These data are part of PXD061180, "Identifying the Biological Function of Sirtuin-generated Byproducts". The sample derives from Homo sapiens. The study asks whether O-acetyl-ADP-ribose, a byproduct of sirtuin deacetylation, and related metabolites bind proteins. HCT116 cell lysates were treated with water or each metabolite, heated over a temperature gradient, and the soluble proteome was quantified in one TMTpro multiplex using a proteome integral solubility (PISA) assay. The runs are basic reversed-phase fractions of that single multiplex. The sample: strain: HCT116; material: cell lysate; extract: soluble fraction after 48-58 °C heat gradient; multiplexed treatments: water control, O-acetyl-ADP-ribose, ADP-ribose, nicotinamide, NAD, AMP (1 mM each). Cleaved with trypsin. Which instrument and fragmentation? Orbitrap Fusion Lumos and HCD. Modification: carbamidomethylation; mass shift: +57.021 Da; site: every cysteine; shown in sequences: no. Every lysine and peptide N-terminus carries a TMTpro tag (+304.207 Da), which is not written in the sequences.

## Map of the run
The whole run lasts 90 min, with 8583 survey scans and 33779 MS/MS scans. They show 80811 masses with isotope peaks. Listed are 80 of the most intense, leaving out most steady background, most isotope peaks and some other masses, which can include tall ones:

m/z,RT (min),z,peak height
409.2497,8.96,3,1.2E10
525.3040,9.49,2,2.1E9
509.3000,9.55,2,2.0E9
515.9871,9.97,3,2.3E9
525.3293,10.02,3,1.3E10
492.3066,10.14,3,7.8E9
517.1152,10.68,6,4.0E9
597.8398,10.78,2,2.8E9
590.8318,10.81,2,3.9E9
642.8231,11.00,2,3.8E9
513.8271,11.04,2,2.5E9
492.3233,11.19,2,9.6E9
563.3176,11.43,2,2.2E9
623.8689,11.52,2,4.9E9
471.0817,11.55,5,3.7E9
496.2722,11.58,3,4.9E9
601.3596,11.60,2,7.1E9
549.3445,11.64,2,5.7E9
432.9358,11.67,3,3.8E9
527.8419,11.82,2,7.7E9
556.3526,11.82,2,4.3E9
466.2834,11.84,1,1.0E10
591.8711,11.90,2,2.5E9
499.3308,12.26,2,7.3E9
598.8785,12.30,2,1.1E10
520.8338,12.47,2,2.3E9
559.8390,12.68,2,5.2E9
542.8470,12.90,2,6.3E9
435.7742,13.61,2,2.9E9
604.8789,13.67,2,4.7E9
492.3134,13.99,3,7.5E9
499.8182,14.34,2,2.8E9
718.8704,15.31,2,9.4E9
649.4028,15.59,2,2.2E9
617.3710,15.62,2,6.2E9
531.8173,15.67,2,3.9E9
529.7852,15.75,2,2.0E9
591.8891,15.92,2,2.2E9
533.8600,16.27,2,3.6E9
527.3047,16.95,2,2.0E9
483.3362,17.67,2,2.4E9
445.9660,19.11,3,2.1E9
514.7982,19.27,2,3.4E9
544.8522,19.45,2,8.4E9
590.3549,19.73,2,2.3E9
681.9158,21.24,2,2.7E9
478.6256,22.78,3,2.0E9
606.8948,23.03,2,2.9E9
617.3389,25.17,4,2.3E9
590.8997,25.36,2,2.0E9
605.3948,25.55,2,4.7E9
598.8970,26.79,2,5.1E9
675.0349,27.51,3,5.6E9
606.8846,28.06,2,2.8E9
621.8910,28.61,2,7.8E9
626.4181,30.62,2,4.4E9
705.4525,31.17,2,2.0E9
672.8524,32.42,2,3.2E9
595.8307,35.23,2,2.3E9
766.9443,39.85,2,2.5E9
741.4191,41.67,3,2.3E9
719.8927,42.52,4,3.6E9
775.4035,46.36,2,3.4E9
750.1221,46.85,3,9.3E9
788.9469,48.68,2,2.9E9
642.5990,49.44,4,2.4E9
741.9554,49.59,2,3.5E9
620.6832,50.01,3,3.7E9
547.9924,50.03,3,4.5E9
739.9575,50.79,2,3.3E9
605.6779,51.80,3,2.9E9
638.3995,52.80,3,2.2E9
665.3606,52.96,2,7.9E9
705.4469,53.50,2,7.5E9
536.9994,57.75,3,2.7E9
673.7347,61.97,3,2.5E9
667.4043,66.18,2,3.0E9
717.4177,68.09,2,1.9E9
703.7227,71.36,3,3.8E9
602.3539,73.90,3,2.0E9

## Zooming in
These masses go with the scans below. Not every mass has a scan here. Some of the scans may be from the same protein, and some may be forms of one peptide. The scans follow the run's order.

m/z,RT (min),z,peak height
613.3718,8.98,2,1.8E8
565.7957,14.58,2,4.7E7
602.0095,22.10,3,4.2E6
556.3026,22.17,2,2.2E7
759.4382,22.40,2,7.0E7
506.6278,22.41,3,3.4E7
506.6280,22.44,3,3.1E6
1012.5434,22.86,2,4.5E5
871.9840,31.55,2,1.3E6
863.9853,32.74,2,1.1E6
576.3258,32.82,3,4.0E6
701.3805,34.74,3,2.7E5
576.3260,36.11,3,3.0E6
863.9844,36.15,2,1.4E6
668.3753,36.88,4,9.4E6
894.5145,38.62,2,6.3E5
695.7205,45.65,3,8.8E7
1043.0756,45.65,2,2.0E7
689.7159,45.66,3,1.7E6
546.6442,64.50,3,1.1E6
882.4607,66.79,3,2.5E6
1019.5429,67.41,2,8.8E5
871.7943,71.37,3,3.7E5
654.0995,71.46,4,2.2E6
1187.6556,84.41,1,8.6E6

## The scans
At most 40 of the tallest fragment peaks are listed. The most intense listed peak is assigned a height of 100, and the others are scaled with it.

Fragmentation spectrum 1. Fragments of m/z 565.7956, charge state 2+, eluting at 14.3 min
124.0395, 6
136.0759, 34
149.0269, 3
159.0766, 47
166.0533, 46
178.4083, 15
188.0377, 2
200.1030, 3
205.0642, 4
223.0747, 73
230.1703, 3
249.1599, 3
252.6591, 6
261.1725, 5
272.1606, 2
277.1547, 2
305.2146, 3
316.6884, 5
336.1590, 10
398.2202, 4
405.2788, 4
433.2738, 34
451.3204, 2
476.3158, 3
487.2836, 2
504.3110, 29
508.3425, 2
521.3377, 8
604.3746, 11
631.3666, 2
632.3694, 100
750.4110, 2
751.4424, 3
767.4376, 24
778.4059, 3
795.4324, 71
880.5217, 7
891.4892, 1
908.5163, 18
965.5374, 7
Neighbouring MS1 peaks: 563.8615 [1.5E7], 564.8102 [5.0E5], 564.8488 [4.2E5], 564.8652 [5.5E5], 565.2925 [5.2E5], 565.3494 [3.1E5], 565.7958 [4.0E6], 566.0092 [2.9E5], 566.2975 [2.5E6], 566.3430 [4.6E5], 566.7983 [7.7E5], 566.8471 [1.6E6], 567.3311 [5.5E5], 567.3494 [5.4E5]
Top hit: QAQYLGM(ox) (99%)
Protein: Adenosylhomocysteinase (AHCY, P23526)
Fragment matches:
166.0533  y1 +M(ox)
223.0747  y2 +G
336.1590  y3 +L
433.2738  b1 +Q
504.3110  b2 +A
632.3694  b3 +Q
795.4324  b4 +Y
908.5163  b5 +L
965.5374  b6 +G
159.0766  y2-CH4SO
205.0642  y2-H2O
272.1606  y3-CH4SO
487.2836  b2-NH3
778.4059  b4-NH3
891.4892  b5-NH3
405.2788  a1
476.3158  a2
604.3746  a3
767.4376  a4
880.5217  a5
200.1030  internal-AQ
249.1599  internal-YL-CO
277.1547  internal-YL
136.0759  immonium Y
305.2146  intact tag

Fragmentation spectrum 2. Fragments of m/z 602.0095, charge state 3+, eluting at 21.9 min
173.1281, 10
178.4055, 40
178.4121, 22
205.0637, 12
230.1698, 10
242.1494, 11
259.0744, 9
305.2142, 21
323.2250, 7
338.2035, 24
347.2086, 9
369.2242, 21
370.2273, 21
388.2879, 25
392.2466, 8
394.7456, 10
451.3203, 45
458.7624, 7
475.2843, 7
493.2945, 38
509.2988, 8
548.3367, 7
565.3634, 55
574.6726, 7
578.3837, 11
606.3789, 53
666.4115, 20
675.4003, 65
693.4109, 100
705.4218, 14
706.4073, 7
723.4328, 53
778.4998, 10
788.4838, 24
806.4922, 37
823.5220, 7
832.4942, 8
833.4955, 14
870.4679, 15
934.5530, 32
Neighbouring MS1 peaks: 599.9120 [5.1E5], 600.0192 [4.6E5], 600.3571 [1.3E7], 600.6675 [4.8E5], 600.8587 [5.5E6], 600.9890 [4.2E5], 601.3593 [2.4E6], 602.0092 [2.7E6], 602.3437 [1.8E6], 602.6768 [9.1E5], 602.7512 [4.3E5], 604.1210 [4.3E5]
Top hit: STISLQM(ox)GTNK (99%)
Protein: Calponin-2 (CNN2, Q99439) (or a close relative)
Fragment matches:
451.3203  y1 +K
565.3634  y2 +N
666.4115  y3 +T
723.4328  y4 +G
870.4679  y5 +M(ox)
392.2466  b1 +S
493.2945  b2 +T
606.3789  b3 +I
693.4109  b4 +S
806.4922  b5 +L
934.5530  b6 +Q
548.3367  y2-NH3
705.4218  y4-H2O
706.4073  y4-NH3
475.2843  b2-H2O
675.4003  b4-H2O
788.4838  b5-H2O
578.3837  a3
778.4998  a5
205.0637  internal-M(ox)G
242.1494  internal-LQ
305.2142  intact tag

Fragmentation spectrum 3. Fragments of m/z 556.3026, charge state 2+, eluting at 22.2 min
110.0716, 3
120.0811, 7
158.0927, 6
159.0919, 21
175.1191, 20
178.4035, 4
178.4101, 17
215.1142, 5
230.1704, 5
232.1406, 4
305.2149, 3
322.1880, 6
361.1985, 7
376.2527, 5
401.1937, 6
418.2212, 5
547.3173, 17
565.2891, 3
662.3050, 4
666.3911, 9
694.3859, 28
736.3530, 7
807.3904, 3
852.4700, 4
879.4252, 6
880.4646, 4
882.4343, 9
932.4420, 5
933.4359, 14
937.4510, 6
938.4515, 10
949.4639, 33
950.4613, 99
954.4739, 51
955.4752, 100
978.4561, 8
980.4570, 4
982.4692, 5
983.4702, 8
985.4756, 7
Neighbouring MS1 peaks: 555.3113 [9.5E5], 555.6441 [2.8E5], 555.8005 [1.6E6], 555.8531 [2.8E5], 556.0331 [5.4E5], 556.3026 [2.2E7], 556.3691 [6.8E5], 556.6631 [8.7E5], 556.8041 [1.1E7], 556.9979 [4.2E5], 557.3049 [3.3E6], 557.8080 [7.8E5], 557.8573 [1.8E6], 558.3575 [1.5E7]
Top hit: AGNFWGR (99%)
Protein: Ornithine aminotransferase, mitochondrial (OAT, P04181)
Fragment matches:
175.1191  y1 +R
232.1406  y2 +G
418.2212  y3 +W
565.2891  y4 +F
736.3530  y6 +GN
376.2527  b1 +A
547.3173  b3 +GN
694.3859  b4 +F
880.4646  b5 +W
158.0927  y1-NH3
215.1142  y2-NH3
401.1937  y3-NH3
662.3050  y5-NH3
666.3911  a4
852.4700  a5
120.0811  immonium F
159.0919  immonium W
305.2149  intact tag

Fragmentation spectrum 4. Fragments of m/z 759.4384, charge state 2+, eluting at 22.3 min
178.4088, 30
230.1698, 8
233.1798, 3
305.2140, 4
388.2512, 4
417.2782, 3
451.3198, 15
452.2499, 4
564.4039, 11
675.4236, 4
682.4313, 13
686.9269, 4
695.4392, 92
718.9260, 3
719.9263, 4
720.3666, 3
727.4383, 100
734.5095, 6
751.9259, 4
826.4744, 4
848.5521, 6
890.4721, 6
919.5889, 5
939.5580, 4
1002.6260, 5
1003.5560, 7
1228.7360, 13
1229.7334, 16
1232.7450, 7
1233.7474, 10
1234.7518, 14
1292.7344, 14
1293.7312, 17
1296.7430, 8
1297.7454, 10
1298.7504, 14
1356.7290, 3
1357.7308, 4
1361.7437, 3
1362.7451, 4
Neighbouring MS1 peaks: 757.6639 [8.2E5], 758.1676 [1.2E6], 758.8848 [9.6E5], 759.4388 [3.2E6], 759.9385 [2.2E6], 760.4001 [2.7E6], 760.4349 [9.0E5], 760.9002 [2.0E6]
Top hit: M(ox)M(ox)ANGILK (90%)
Protein: Adenosylhomocysteinase (AHCY, P23526)
Fragment matches:
451.3198  y1 +K
564.4039  y2 +L
734.5095  y4 +GI
848.5521  y5 +N
919.5889  y6 +A
452.2499  b1 +M(ox)
1002.6260  y7-CH4SO
720.3666  b4-CH4SO
890.4721  b6-CH4SO
1003.5560  b7-CH4SO
727.4383  p-CH4SO²⁺
305.2140  intact tag

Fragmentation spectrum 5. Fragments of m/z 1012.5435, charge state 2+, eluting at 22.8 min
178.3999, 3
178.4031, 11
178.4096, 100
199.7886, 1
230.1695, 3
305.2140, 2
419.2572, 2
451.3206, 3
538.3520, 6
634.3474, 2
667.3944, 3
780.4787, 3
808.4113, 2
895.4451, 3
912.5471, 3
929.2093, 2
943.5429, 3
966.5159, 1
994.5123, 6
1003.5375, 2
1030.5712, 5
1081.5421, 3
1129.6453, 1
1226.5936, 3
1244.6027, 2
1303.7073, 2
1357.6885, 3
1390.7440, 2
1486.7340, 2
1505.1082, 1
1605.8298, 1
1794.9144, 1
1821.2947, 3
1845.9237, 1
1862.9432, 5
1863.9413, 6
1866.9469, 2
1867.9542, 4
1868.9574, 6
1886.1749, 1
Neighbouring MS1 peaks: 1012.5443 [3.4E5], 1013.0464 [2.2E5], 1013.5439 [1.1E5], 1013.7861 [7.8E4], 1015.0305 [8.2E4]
Top hit: NSQSSSVSYLESK (99%)
Protein: PHD finger protein 3 (PHF3, Q92576)
Fragment matches:
451.3206  y1 +K
538.3520  y2 +S
667.3944  y3 +E
780.4787  y4 +L
943.5429  y5 +Y
1030.5712  y6 +S
1129.6453  y7 +V
1303.7073  y9 +SS
1390.7440  y10 +S
1605.8298  y12 +SQ
419.2572  b1 +N
634.3474  b3 +SQ
808.4113  b5 +SS
895.4451  b6 +S
994.5123  b7 +V
1081.5421  b8 +S
1244.6027  b9 +Y
1357.6885  b10 +L
1486.7340  b11 +E
1226.5936  b9-H2O
966.5159  a7
1003.5375  p-H2O²⁺
305.2140  intact tag

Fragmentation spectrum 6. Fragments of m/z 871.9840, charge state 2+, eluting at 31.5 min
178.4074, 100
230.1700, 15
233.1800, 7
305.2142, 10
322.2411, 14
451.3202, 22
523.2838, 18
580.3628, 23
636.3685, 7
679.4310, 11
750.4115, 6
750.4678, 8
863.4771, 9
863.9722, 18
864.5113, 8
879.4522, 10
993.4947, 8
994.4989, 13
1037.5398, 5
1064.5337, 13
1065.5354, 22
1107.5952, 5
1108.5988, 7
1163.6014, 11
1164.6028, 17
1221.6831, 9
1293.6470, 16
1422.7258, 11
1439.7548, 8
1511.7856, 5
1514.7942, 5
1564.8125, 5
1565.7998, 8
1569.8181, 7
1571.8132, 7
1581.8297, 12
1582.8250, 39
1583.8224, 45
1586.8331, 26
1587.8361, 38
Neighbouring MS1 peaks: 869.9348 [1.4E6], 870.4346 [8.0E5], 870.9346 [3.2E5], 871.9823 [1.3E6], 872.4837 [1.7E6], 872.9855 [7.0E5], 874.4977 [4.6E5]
Top hit: W(diox)LNENAVEK (90%)
Protein: Adenosylhomocysteinase (AHCY, P23526)
Fragment matches:
451.3202  y1 +K
580.3628  y2 +E
679.4310  y3 +V
750.4678  y4 +A
864.5113  y5 +N
1107.5952  y7 +NE
523.2838  b1 +W(diox)
636.3685  b2 +L
750.4115  b3 +N
879.4522  b4 +E
993.4947  b5 +N
1064.5337  b6 +A
1163.6014  b7 +V
863.4771  p-NH3²⁺
305.2142  intact tag
863.9722  p-NH3²⁺ M+1

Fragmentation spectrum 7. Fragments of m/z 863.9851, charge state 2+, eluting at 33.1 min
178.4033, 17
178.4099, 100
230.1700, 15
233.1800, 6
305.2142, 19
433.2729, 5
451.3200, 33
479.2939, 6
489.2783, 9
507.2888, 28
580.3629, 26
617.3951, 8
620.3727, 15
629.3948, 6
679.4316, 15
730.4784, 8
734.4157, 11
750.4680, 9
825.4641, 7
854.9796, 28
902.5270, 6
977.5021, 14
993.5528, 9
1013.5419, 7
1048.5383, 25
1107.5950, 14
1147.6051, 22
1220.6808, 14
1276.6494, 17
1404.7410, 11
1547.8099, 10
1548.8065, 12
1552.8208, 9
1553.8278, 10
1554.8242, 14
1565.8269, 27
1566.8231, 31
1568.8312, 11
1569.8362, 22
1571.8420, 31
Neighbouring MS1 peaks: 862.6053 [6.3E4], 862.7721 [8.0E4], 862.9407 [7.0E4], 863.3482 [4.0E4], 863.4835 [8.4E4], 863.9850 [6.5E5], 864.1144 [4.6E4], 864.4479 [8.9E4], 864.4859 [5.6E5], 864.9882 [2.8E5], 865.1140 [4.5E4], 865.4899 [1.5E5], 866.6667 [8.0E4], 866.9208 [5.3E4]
Relative to scan 6, the neutral mass is about 16.00 Da lighter. The peaks in common include that scan's y1, y2, y3, y4 and y7. Shifted by that mass: that scan's b1 to 507.2888, b2 to 620.3727, b3 to 734.4157, b5 to 977.5021, b6 to 1048.5383.
Top hit: W(ox)LNENAVEK (90%)
Protein: Adenosylhomocysteinase (AHCY, P23526)
Fragment matches:
451.3200  y1 +K
580.3629  y2 +E
679.4316  y3 +V
750.4680  y4 +A
993.5528  y6 +EN
1107.5950  y7 +N
1220.6808  y8 +L
507.2888  b1 +W(ox)
620.3727  b2 +L
734.4157  b3 +N
977.5021  b5 +EN
1048.5383  b6 +A
1147.6051  b7 +V
1276.6494  b8 +E
479.2939  a1
854.9796  p-H2O²⁺
305.2142  intact tag

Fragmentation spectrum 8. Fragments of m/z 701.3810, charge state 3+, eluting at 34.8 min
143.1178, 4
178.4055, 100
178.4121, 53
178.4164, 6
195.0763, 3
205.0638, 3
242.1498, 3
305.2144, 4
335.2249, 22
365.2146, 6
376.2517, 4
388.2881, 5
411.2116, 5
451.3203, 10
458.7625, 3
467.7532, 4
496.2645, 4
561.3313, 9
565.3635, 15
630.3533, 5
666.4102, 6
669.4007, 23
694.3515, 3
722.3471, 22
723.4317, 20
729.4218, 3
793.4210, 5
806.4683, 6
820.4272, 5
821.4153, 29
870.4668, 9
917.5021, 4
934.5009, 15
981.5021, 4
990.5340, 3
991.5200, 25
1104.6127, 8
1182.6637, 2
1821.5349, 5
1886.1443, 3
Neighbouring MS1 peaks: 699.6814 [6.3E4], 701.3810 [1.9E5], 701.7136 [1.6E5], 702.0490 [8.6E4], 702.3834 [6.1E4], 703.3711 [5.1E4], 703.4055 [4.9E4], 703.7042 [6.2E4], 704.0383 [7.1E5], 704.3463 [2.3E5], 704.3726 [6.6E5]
Top hit: AGQ(deam)CVIGLQM(ox)GTNK (95%)
Protein: Calponin-2 (CNN2, Q99439)
Fragment matches:
451.3203  y1 +K
565.3635  y2 +N
666.4102  y3 +T
723.4317  y4 +G
870.4668  y5 +M(ox)
376.2517  b1 +A
722.3471  b4 +GQ(deam)C
821.4153  b5 +V
934.5009  b6 +I
991.5200  b7 +G
1104.6127  b8 +L
806.4683  y5-CH4SO
981.5021  y6-NH3
694.3515  a4
793.4210  a5
305.2144  intact tag

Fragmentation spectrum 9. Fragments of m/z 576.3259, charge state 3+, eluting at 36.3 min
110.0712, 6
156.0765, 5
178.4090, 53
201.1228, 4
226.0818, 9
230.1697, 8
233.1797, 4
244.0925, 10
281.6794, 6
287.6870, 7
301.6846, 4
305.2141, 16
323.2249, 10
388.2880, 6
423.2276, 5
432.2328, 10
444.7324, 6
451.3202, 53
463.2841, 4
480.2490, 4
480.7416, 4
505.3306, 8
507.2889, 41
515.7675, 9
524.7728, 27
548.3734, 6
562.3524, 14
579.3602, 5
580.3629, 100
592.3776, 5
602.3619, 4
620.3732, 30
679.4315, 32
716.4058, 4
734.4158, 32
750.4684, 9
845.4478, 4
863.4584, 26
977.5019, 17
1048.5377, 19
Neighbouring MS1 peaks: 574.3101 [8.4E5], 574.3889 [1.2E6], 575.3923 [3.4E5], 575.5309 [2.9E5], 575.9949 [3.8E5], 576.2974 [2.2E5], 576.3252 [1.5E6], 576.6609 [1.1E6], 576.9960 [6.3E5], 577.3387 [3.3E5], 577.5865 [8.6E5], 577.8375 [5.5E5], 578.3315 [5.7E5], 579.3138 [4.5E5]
Same neutral mass as scan 7, at another charge, but 3 min later. The peaks in common include scan 7's b2, b3, b5, b6, y1, y2, y3 and y4.
Top hit: W(ox)LNENAVEK (90%)
Protein: Adenosylhomocysteinase (AHCY, P23526)
Fragment matches:
451.3202  y1 +K
580.3629  y2 +E
679.4315  y3 +V
750.4684  y4 +A
507.2889  b1 +W(ox)
620.3732  b2 +L
734.4158  b3 +N
863.4584  b4 +E
977.5019  b5 +N
1048.5377  b6 +A
562.3524  y2-H2O
281.6794  y2-H2O²⁺
602.3619  b2-H2O
716.4058  b3-H2O
845.4478  b4-H2O
592.3776  a2
226.0818  internal-NE-H2O
244.0925  internal-NE
305.2141  intact tag

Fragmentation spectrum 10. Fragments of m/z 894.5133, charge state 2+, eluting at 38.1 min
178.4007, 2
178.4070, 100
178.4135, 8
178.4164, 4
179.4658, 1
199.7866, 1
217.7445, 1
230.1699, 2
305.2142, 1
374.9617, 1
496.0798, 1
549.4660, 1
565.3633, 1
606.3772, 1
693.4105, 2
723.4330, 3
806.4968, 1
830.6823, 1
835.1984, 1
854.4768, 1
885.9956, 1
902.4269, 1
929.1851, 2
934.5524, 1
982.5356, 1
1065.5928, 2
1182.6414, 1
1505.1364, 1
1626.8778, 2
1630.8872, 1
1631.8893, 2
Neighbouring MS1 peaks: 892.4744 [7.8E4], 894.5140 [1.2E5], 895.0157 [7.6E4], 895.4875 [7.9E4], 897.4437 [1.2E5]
Against scan 2, this peptide measures about 15.99 Da lighter. Shared peaks include scan 2's b3, b4, b5, b6, y2 and y4. Shifted by that mass: that scan's y5 to 854.4768.
Top hit: STISLQMGTNK (90%)
Protein: Calponin-2 (CNN2, Q99439) (or a close relative)
Fragment matches:
565.3633  y2 +NK
723.4330  y4 +GT
854.4768  y5 +M
982.5356  y6 +Q
1182.6414  y8 +SL
606.3772  b3 +STI
693.4105  b4 +S
806.4968  b5 +L
934.5524  b6 +Q
1065.5928  b7 +M
885.9956  p-NH3²⁺
305.2142  intact tag

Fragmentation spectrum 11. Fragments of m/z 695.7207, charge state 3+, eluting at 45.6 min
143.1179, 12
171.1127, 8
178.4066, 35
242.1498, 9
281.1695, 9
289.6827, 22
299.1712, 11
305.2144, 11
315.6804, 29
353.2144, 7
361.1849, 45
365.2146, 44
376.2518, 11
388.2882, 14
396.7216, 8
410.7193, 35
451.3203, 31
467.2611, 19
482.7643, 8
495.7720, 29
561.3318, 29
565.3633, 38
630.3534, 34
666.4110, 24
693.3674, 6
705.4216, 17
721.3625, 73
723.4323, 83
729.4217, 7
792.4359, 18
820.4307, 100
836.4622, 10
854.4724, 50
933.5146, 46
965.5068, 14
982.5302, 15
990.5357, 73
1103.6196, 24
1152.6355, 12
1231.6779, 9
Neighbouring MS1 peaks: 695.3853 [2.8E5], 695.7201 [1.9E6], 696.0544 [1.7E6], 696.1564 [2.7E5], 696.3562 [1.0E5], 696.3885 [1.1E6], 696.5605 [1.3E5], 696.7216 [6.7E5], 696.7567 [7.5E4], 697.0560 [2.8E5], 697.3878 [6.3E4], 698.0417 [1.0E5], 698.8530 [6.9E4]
Relative to scan 8, the neutral mass is about 16.98 Da lighter. The peaks in common include scan 8's b1, y1, y2, y3 and y4.
Top hit: AGQCVIGLQMGTNK (99%)
Protein: Calponin-2 (CNN2, Q99439)
Fragment matches:
451.3203  y1 +K
565.3633  y2 +N
666.4110  y3 +T
723.4323  y4 +G
854.4724  y5 +M
982.5302  y6 +Q
1152.6355  y8 +GL
376.2518  b1 +A
561.3318  b3 +GQ
721.3625  b4 +C
820.4307  b5 +V
933.5146  b6 +I
990.5357  b7 +G
1103.6196  b8 +L
1231.6779  b9 +Q
705.4216  y4-H2O
353.2144  y4-H2O²⁺
836.4622  y5-H2O
965.5068  y6-NH3
482.7643  y6-H2O²⁺
693.3674  a4
792.4359  a5
143.1179  internal-IG-CO
171.1127  internal-IG
242.1498  internal-LQ
299.1712  internal-GLQ
305.2144  intact tag

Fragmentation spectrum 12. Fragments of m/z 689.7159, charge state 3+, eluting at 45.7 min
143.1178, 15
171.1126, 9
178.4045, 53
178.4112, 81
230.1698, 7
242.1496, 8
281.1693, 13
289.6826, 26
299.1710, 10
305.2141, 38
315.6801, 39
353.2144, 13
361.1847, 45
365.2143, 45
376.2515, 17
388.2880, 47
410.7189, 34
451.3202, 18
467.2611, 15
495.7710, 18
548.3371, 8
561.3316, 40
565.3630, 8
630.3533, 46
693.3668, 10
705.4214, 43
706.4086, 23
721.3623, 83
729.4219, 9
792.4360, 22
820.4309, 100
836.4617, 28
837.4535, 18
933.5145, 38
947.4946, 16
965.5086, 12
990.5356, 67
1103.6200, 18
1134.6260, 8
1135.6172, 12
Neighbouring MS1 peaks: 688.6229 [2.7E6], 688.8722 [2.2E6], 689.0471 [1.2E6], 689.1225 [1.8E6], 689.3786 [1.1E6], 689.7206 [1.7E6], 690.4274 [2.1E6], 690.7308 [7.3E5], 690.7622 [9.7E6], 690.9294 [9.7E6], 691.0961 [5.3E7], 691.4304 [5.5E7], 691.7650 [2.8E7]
Against scan 11, the neutral mass is about 18.01 Da lighter. The peaks in common include scan 11's b3, b4, b5, b6, b7, b8, y1 and y2. Moved by the same mass: scan 11's y4 to 705.4214, y5 to 836.4617, y8 to 1134.6260.
Top hit: AGQCVIGLQMGT(-h2o)NK (90%)
Protein: Calponin-2 (CNN2, Q99439)
Fragment matches:
451.3202  y1 +K
565.3630  y2 +N
705.4214  y4 +GT(-h2o)
353.2144  y4²⁺
836.4617  y5 +M
1134.6260  y8 +GLQ
376.2515  b1 +A
561.3316  b3 +GQ
721.3623  b4 +C
820.4309  b5 +V
933.5145  b6 +I
990.5356  b7 +G
1103.6200  b8 +L
548.3371  y2-NH3
947.4946  y6-NH3
693.3668  a4
792.4360  a5
143.1178  internal-IG-CO
171.1126  internal-IG
242.1496  internal-LQ
299.1710  internal-GLQ
305.2141  intact tag

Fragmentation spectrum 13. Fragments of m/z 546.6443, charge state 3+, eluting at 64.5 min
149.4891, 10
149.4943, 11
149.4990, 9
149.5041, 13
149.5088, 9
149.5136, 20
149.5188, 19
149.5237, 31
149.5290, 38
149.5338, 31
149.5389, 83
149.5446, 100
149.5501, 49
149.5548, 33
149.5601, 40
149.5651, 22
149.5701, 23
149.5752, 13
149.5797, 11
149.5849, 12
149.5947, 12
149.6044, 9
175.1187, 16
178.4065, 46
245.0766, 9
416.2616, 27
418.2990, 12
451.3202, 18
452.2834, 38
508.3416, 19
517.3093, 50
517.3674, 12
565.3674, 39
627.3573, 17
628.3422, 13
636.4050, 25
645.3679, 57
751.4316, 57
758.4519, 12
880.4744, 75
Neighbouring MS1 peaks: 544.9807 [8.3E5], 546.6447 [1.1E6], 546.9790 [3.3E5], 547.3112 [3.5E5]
Top hit: FIADEIQTGLAR (99%)
Protein: Ornithine aminotransferase, mitochondrial (OAT, P04181)
Fragment matches:
175.1187  y1 +R
416.2616  y4 +GLA
517.3093  y5 +T
645.3679  y6 +Q
758.4519  y7 +I
452.2834  b1 +F
565.3674  b2 +I
636.4050  b3 +A
751.4316  b4 +D
880.4744  b5 +E
627.3573  y6-H2O
628.3422  y6-NH3

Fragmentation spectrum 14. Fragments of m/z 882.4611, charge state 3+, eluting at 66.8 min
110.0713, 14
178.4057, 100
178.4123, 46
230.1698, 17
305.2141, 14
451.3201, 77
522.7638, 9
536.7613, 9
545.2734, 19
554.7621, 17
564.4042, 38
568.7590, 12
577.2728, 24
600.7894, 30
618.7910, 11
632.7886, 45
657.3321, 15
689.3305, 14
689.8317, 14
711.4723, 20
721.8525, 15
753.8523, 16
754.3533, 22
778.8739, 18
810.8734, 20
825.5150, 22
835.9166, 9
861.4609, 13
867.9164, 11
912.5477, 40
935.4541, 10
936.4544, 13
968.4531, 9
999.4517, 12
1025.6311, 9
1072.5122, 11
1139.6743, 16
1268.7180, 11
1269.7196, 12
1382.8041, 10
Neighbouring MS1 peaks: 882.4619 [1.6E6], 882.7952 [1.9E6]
Top hit: SM(ox)QNW(diox)HQLENLSNFIK (85%)
Protein: Calponin-2 (CNN2, Q99439)
Fragment matches:
451.3201  y1 +K
564.4042  y2 +I
711.4723  y3 +F
825.5150  y4 +N
912.5477  y5 +S
1025.6311  y6 +L
1139.6743  y7 +N
1268.7180  y8 +E
999.4517  b5
568.7590  b6²⁺ +H
632.7886  b7²⁺ +Q
689.3305  b8²⁺ +L
753.8523  b9²⁺ +E
810.8734  b10²⁺ +N
935.4541  b5-CH4SO
1072.5122  b6-CH4SO
110.0713  immonium H
305.2141  intact tag
689.8317  b8²⁺ M+1
754.3533  b9²⁺ M+1
1269.7196  y8 M+1

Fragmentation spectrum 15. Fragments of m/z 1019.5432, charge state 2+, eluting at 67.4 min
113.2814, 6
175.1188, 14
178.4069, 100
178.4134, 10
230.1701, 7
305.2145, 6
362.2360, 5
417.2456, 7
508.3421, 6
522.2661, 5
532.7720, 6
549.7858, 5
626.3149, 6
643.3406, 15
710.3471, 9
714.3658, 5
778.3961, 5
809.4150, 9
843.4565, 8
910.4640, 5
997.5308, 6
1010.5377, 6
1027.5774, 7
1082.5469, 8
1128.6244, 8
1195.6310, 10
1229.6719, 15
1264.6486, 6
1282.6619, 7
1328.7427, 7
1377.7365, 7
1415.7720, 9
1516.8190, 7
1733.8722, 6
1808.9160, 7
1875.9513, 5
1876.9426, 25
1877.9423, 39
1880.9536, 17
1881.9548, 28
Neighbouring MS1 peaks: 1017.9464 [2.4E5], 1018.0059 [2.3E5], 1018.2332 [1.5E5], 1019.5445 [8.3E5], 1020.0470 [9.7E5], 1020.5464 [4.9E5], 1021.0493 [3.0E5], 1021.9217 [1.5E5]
Top hit: GCTSVTTALSLPELER (99%)
Protein: Inactive tyrosine-protein kinase PEAK1 (PEAK1, Q9H792)
Fragment matches:
175.1188  y1 +R
417.2456  y3 +LE
643.3406  y5 +PE
843.4565  y7 +SL
1027.5774  y9 +AL
1128.6244  y10 +T
1229.6719  y11 +T
1328.7427  y12 +V
1415.7720  y13 +S
1516.8190  y14 +T
362.2360  b1 +G
522.2661  b2 +C
710.3471  b4 +TS
809.4150  b5 +V
910.4640  b6 +T
1082.5469  b8 +TA
1195.6310  b9 +L
1282.6619  b10 +S
626.3149  y5-NH3
1264.6486  b10-H2O
1377.7365  b11-H2O
1010.5377  p-H2O²⁺
305.2145  intact tag

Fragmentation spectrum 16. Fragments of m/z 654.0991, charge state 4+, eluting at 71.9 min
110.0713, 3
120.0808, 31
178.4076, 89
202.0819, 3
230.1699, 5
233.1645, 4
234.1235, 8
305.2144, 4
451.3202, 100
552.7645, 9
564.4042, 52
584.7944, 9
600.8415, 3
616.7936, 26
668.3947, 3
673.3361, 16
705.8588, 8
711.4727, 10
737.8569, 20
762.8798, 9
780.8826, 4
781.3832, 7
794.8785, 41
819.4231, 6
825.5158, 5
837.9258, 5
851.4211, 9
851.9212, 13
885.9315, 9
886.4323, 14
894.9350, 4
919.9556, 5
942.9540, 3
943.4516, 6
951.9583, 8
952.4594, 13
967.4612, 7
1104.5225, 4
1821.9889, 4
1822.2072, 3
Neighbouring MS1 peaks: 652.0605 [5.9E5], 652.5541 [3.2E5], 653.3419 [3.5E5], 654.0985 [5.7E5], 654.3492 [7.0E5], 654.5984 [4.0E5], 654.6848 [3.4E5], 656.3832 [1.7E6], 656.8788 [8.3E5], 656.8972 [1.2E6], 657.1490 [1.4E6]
Relative to scan 14, the neutral mass is about 31.99 Da lighter. The peaks in common include scan 14's y1, y2, y3 and y4. Shifted by that mass, divided by the ion's charge: scan 14's b5 to 967.4612, b6²⁺ to 552.7645, b7²⁺ to 616.7936, b8²⁺ to 673.3361, b9²⁺ to 737.8569.
Top hit: SM(ox)QNWHQLENLSNFIK (99%)
Protein: Calponin-2 (CNN2, Q99439)
Fragment matches:
451.3202  y1 +K
564.4042  y2 +I
711.4727  y3 +F
825.5158  y4 +N
781.3832  b4
967.4612  b5 +W
1104.5225  b6 +H
552.7645  b6²⁺
616.7936  b7²⁺ +Q
673.3361  b8²⁺ +L
737.8569  b9²⁺ +E
794.8785  b10²⁺ +N
851.4211  b11²⁺ +L
894.9350  b12²⁺ +S
951.9583  b13²⁺ +N
885.9315  b12-H2O²⁺
942.9540  b13-H2O²⁺
943.4516  b13-NH3²⁺
202.0819  internal-SN
110.0713  immonium H
120.0808  immonium F
305.2144  intact tag
851.9212  b11²⁺ M+1
886.4323  b12-H2O²⁺ M+1
952.4594  b13²⁺ M+1

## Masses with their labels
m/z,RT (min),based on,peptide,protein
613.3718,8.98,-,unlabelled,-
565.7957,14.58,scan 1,QAQYLGM(ox),AHCY
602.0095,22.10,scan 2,STISLQM(ox)GTNK,CNN2 (or a close relative)
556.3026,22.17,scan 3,AGNFWGR,OAT
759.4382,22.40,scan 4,M(ox)M(ox)ANGILK,AHCY
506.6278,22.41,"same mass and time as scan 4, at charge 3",M(ox)M(ox)ANGILK,AHCY
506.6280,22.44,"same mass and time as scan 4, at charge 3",M(ox)M(ox)ANGILK,AHCY
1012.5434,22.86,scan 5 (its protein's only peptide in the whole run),NSQSSSVSYLESK,PHF3 (rests on one peptide)
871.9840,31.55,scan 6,W(diox)LNENAVEK,AHCY
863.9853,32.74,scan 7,W(ox)LNENAVEK,AHCY
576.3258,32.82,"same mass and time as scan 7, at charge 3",W(ox)LNENAVEK,AHCY
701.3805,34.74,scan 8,AGQ(deam)CVIGLQM(ox)GTNK,CNN2
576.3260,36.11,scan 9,W(ox)LNENAVEK,AHCY
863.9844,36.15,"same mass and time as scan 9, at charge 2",W(ox)LNENAVEK,AHCY
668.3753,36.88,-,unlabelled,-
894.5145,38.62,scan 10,STISLQMGTNK,CNN2 (or a close relative)
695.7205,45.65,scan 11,AGQCVIGLQMGTNK,CNN2
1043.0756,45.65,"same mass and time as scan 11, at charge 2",AGQCVIGLQMGTNK,CNN2
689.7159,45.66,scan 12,AGQCVIGLQMGT(-h2o)NK,CNN2
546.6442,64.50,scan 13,FIADEIQTGLAR,OAT
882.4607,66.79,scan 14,SM(ox)QNW(diox)HQLENLSNFIK,CNN2
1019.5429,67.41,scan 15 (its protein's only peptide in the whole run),GCTSVTTALSLPELER,PEAK1 (rests on one peptide)
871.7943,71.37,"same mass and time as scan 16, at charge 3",SM(ox)QNWHQLENLSNFIK,CNN2
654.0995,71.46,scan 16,SM(ox)QNWHQLENLSNFIK,CNN2
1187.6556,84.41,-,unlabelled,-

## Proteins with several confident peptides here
- Scans 1, 4, 6, 7 and 9: 3 peptides of Adenosylhomocysteinase (AHCY, P23526). These scans cover residues 167-174, 310-318 and 413-419 of its 432 residues.
- Scans 2, 8, 10, 11, 12, 14 and 16: 3 peptides of Calponin-2 (CNN2, Q99439). These scans cover residues 78-93, 161-174 and 204-214 of its 309 residues. 1 of the peptides could also come from a close relative.
- Scans 3 and 13: 2 peptides of Ornithine aminotransferase, mitochondrial (OAT, P04181). These scans cover residues 174-180 and 260-271 of its 439 residues.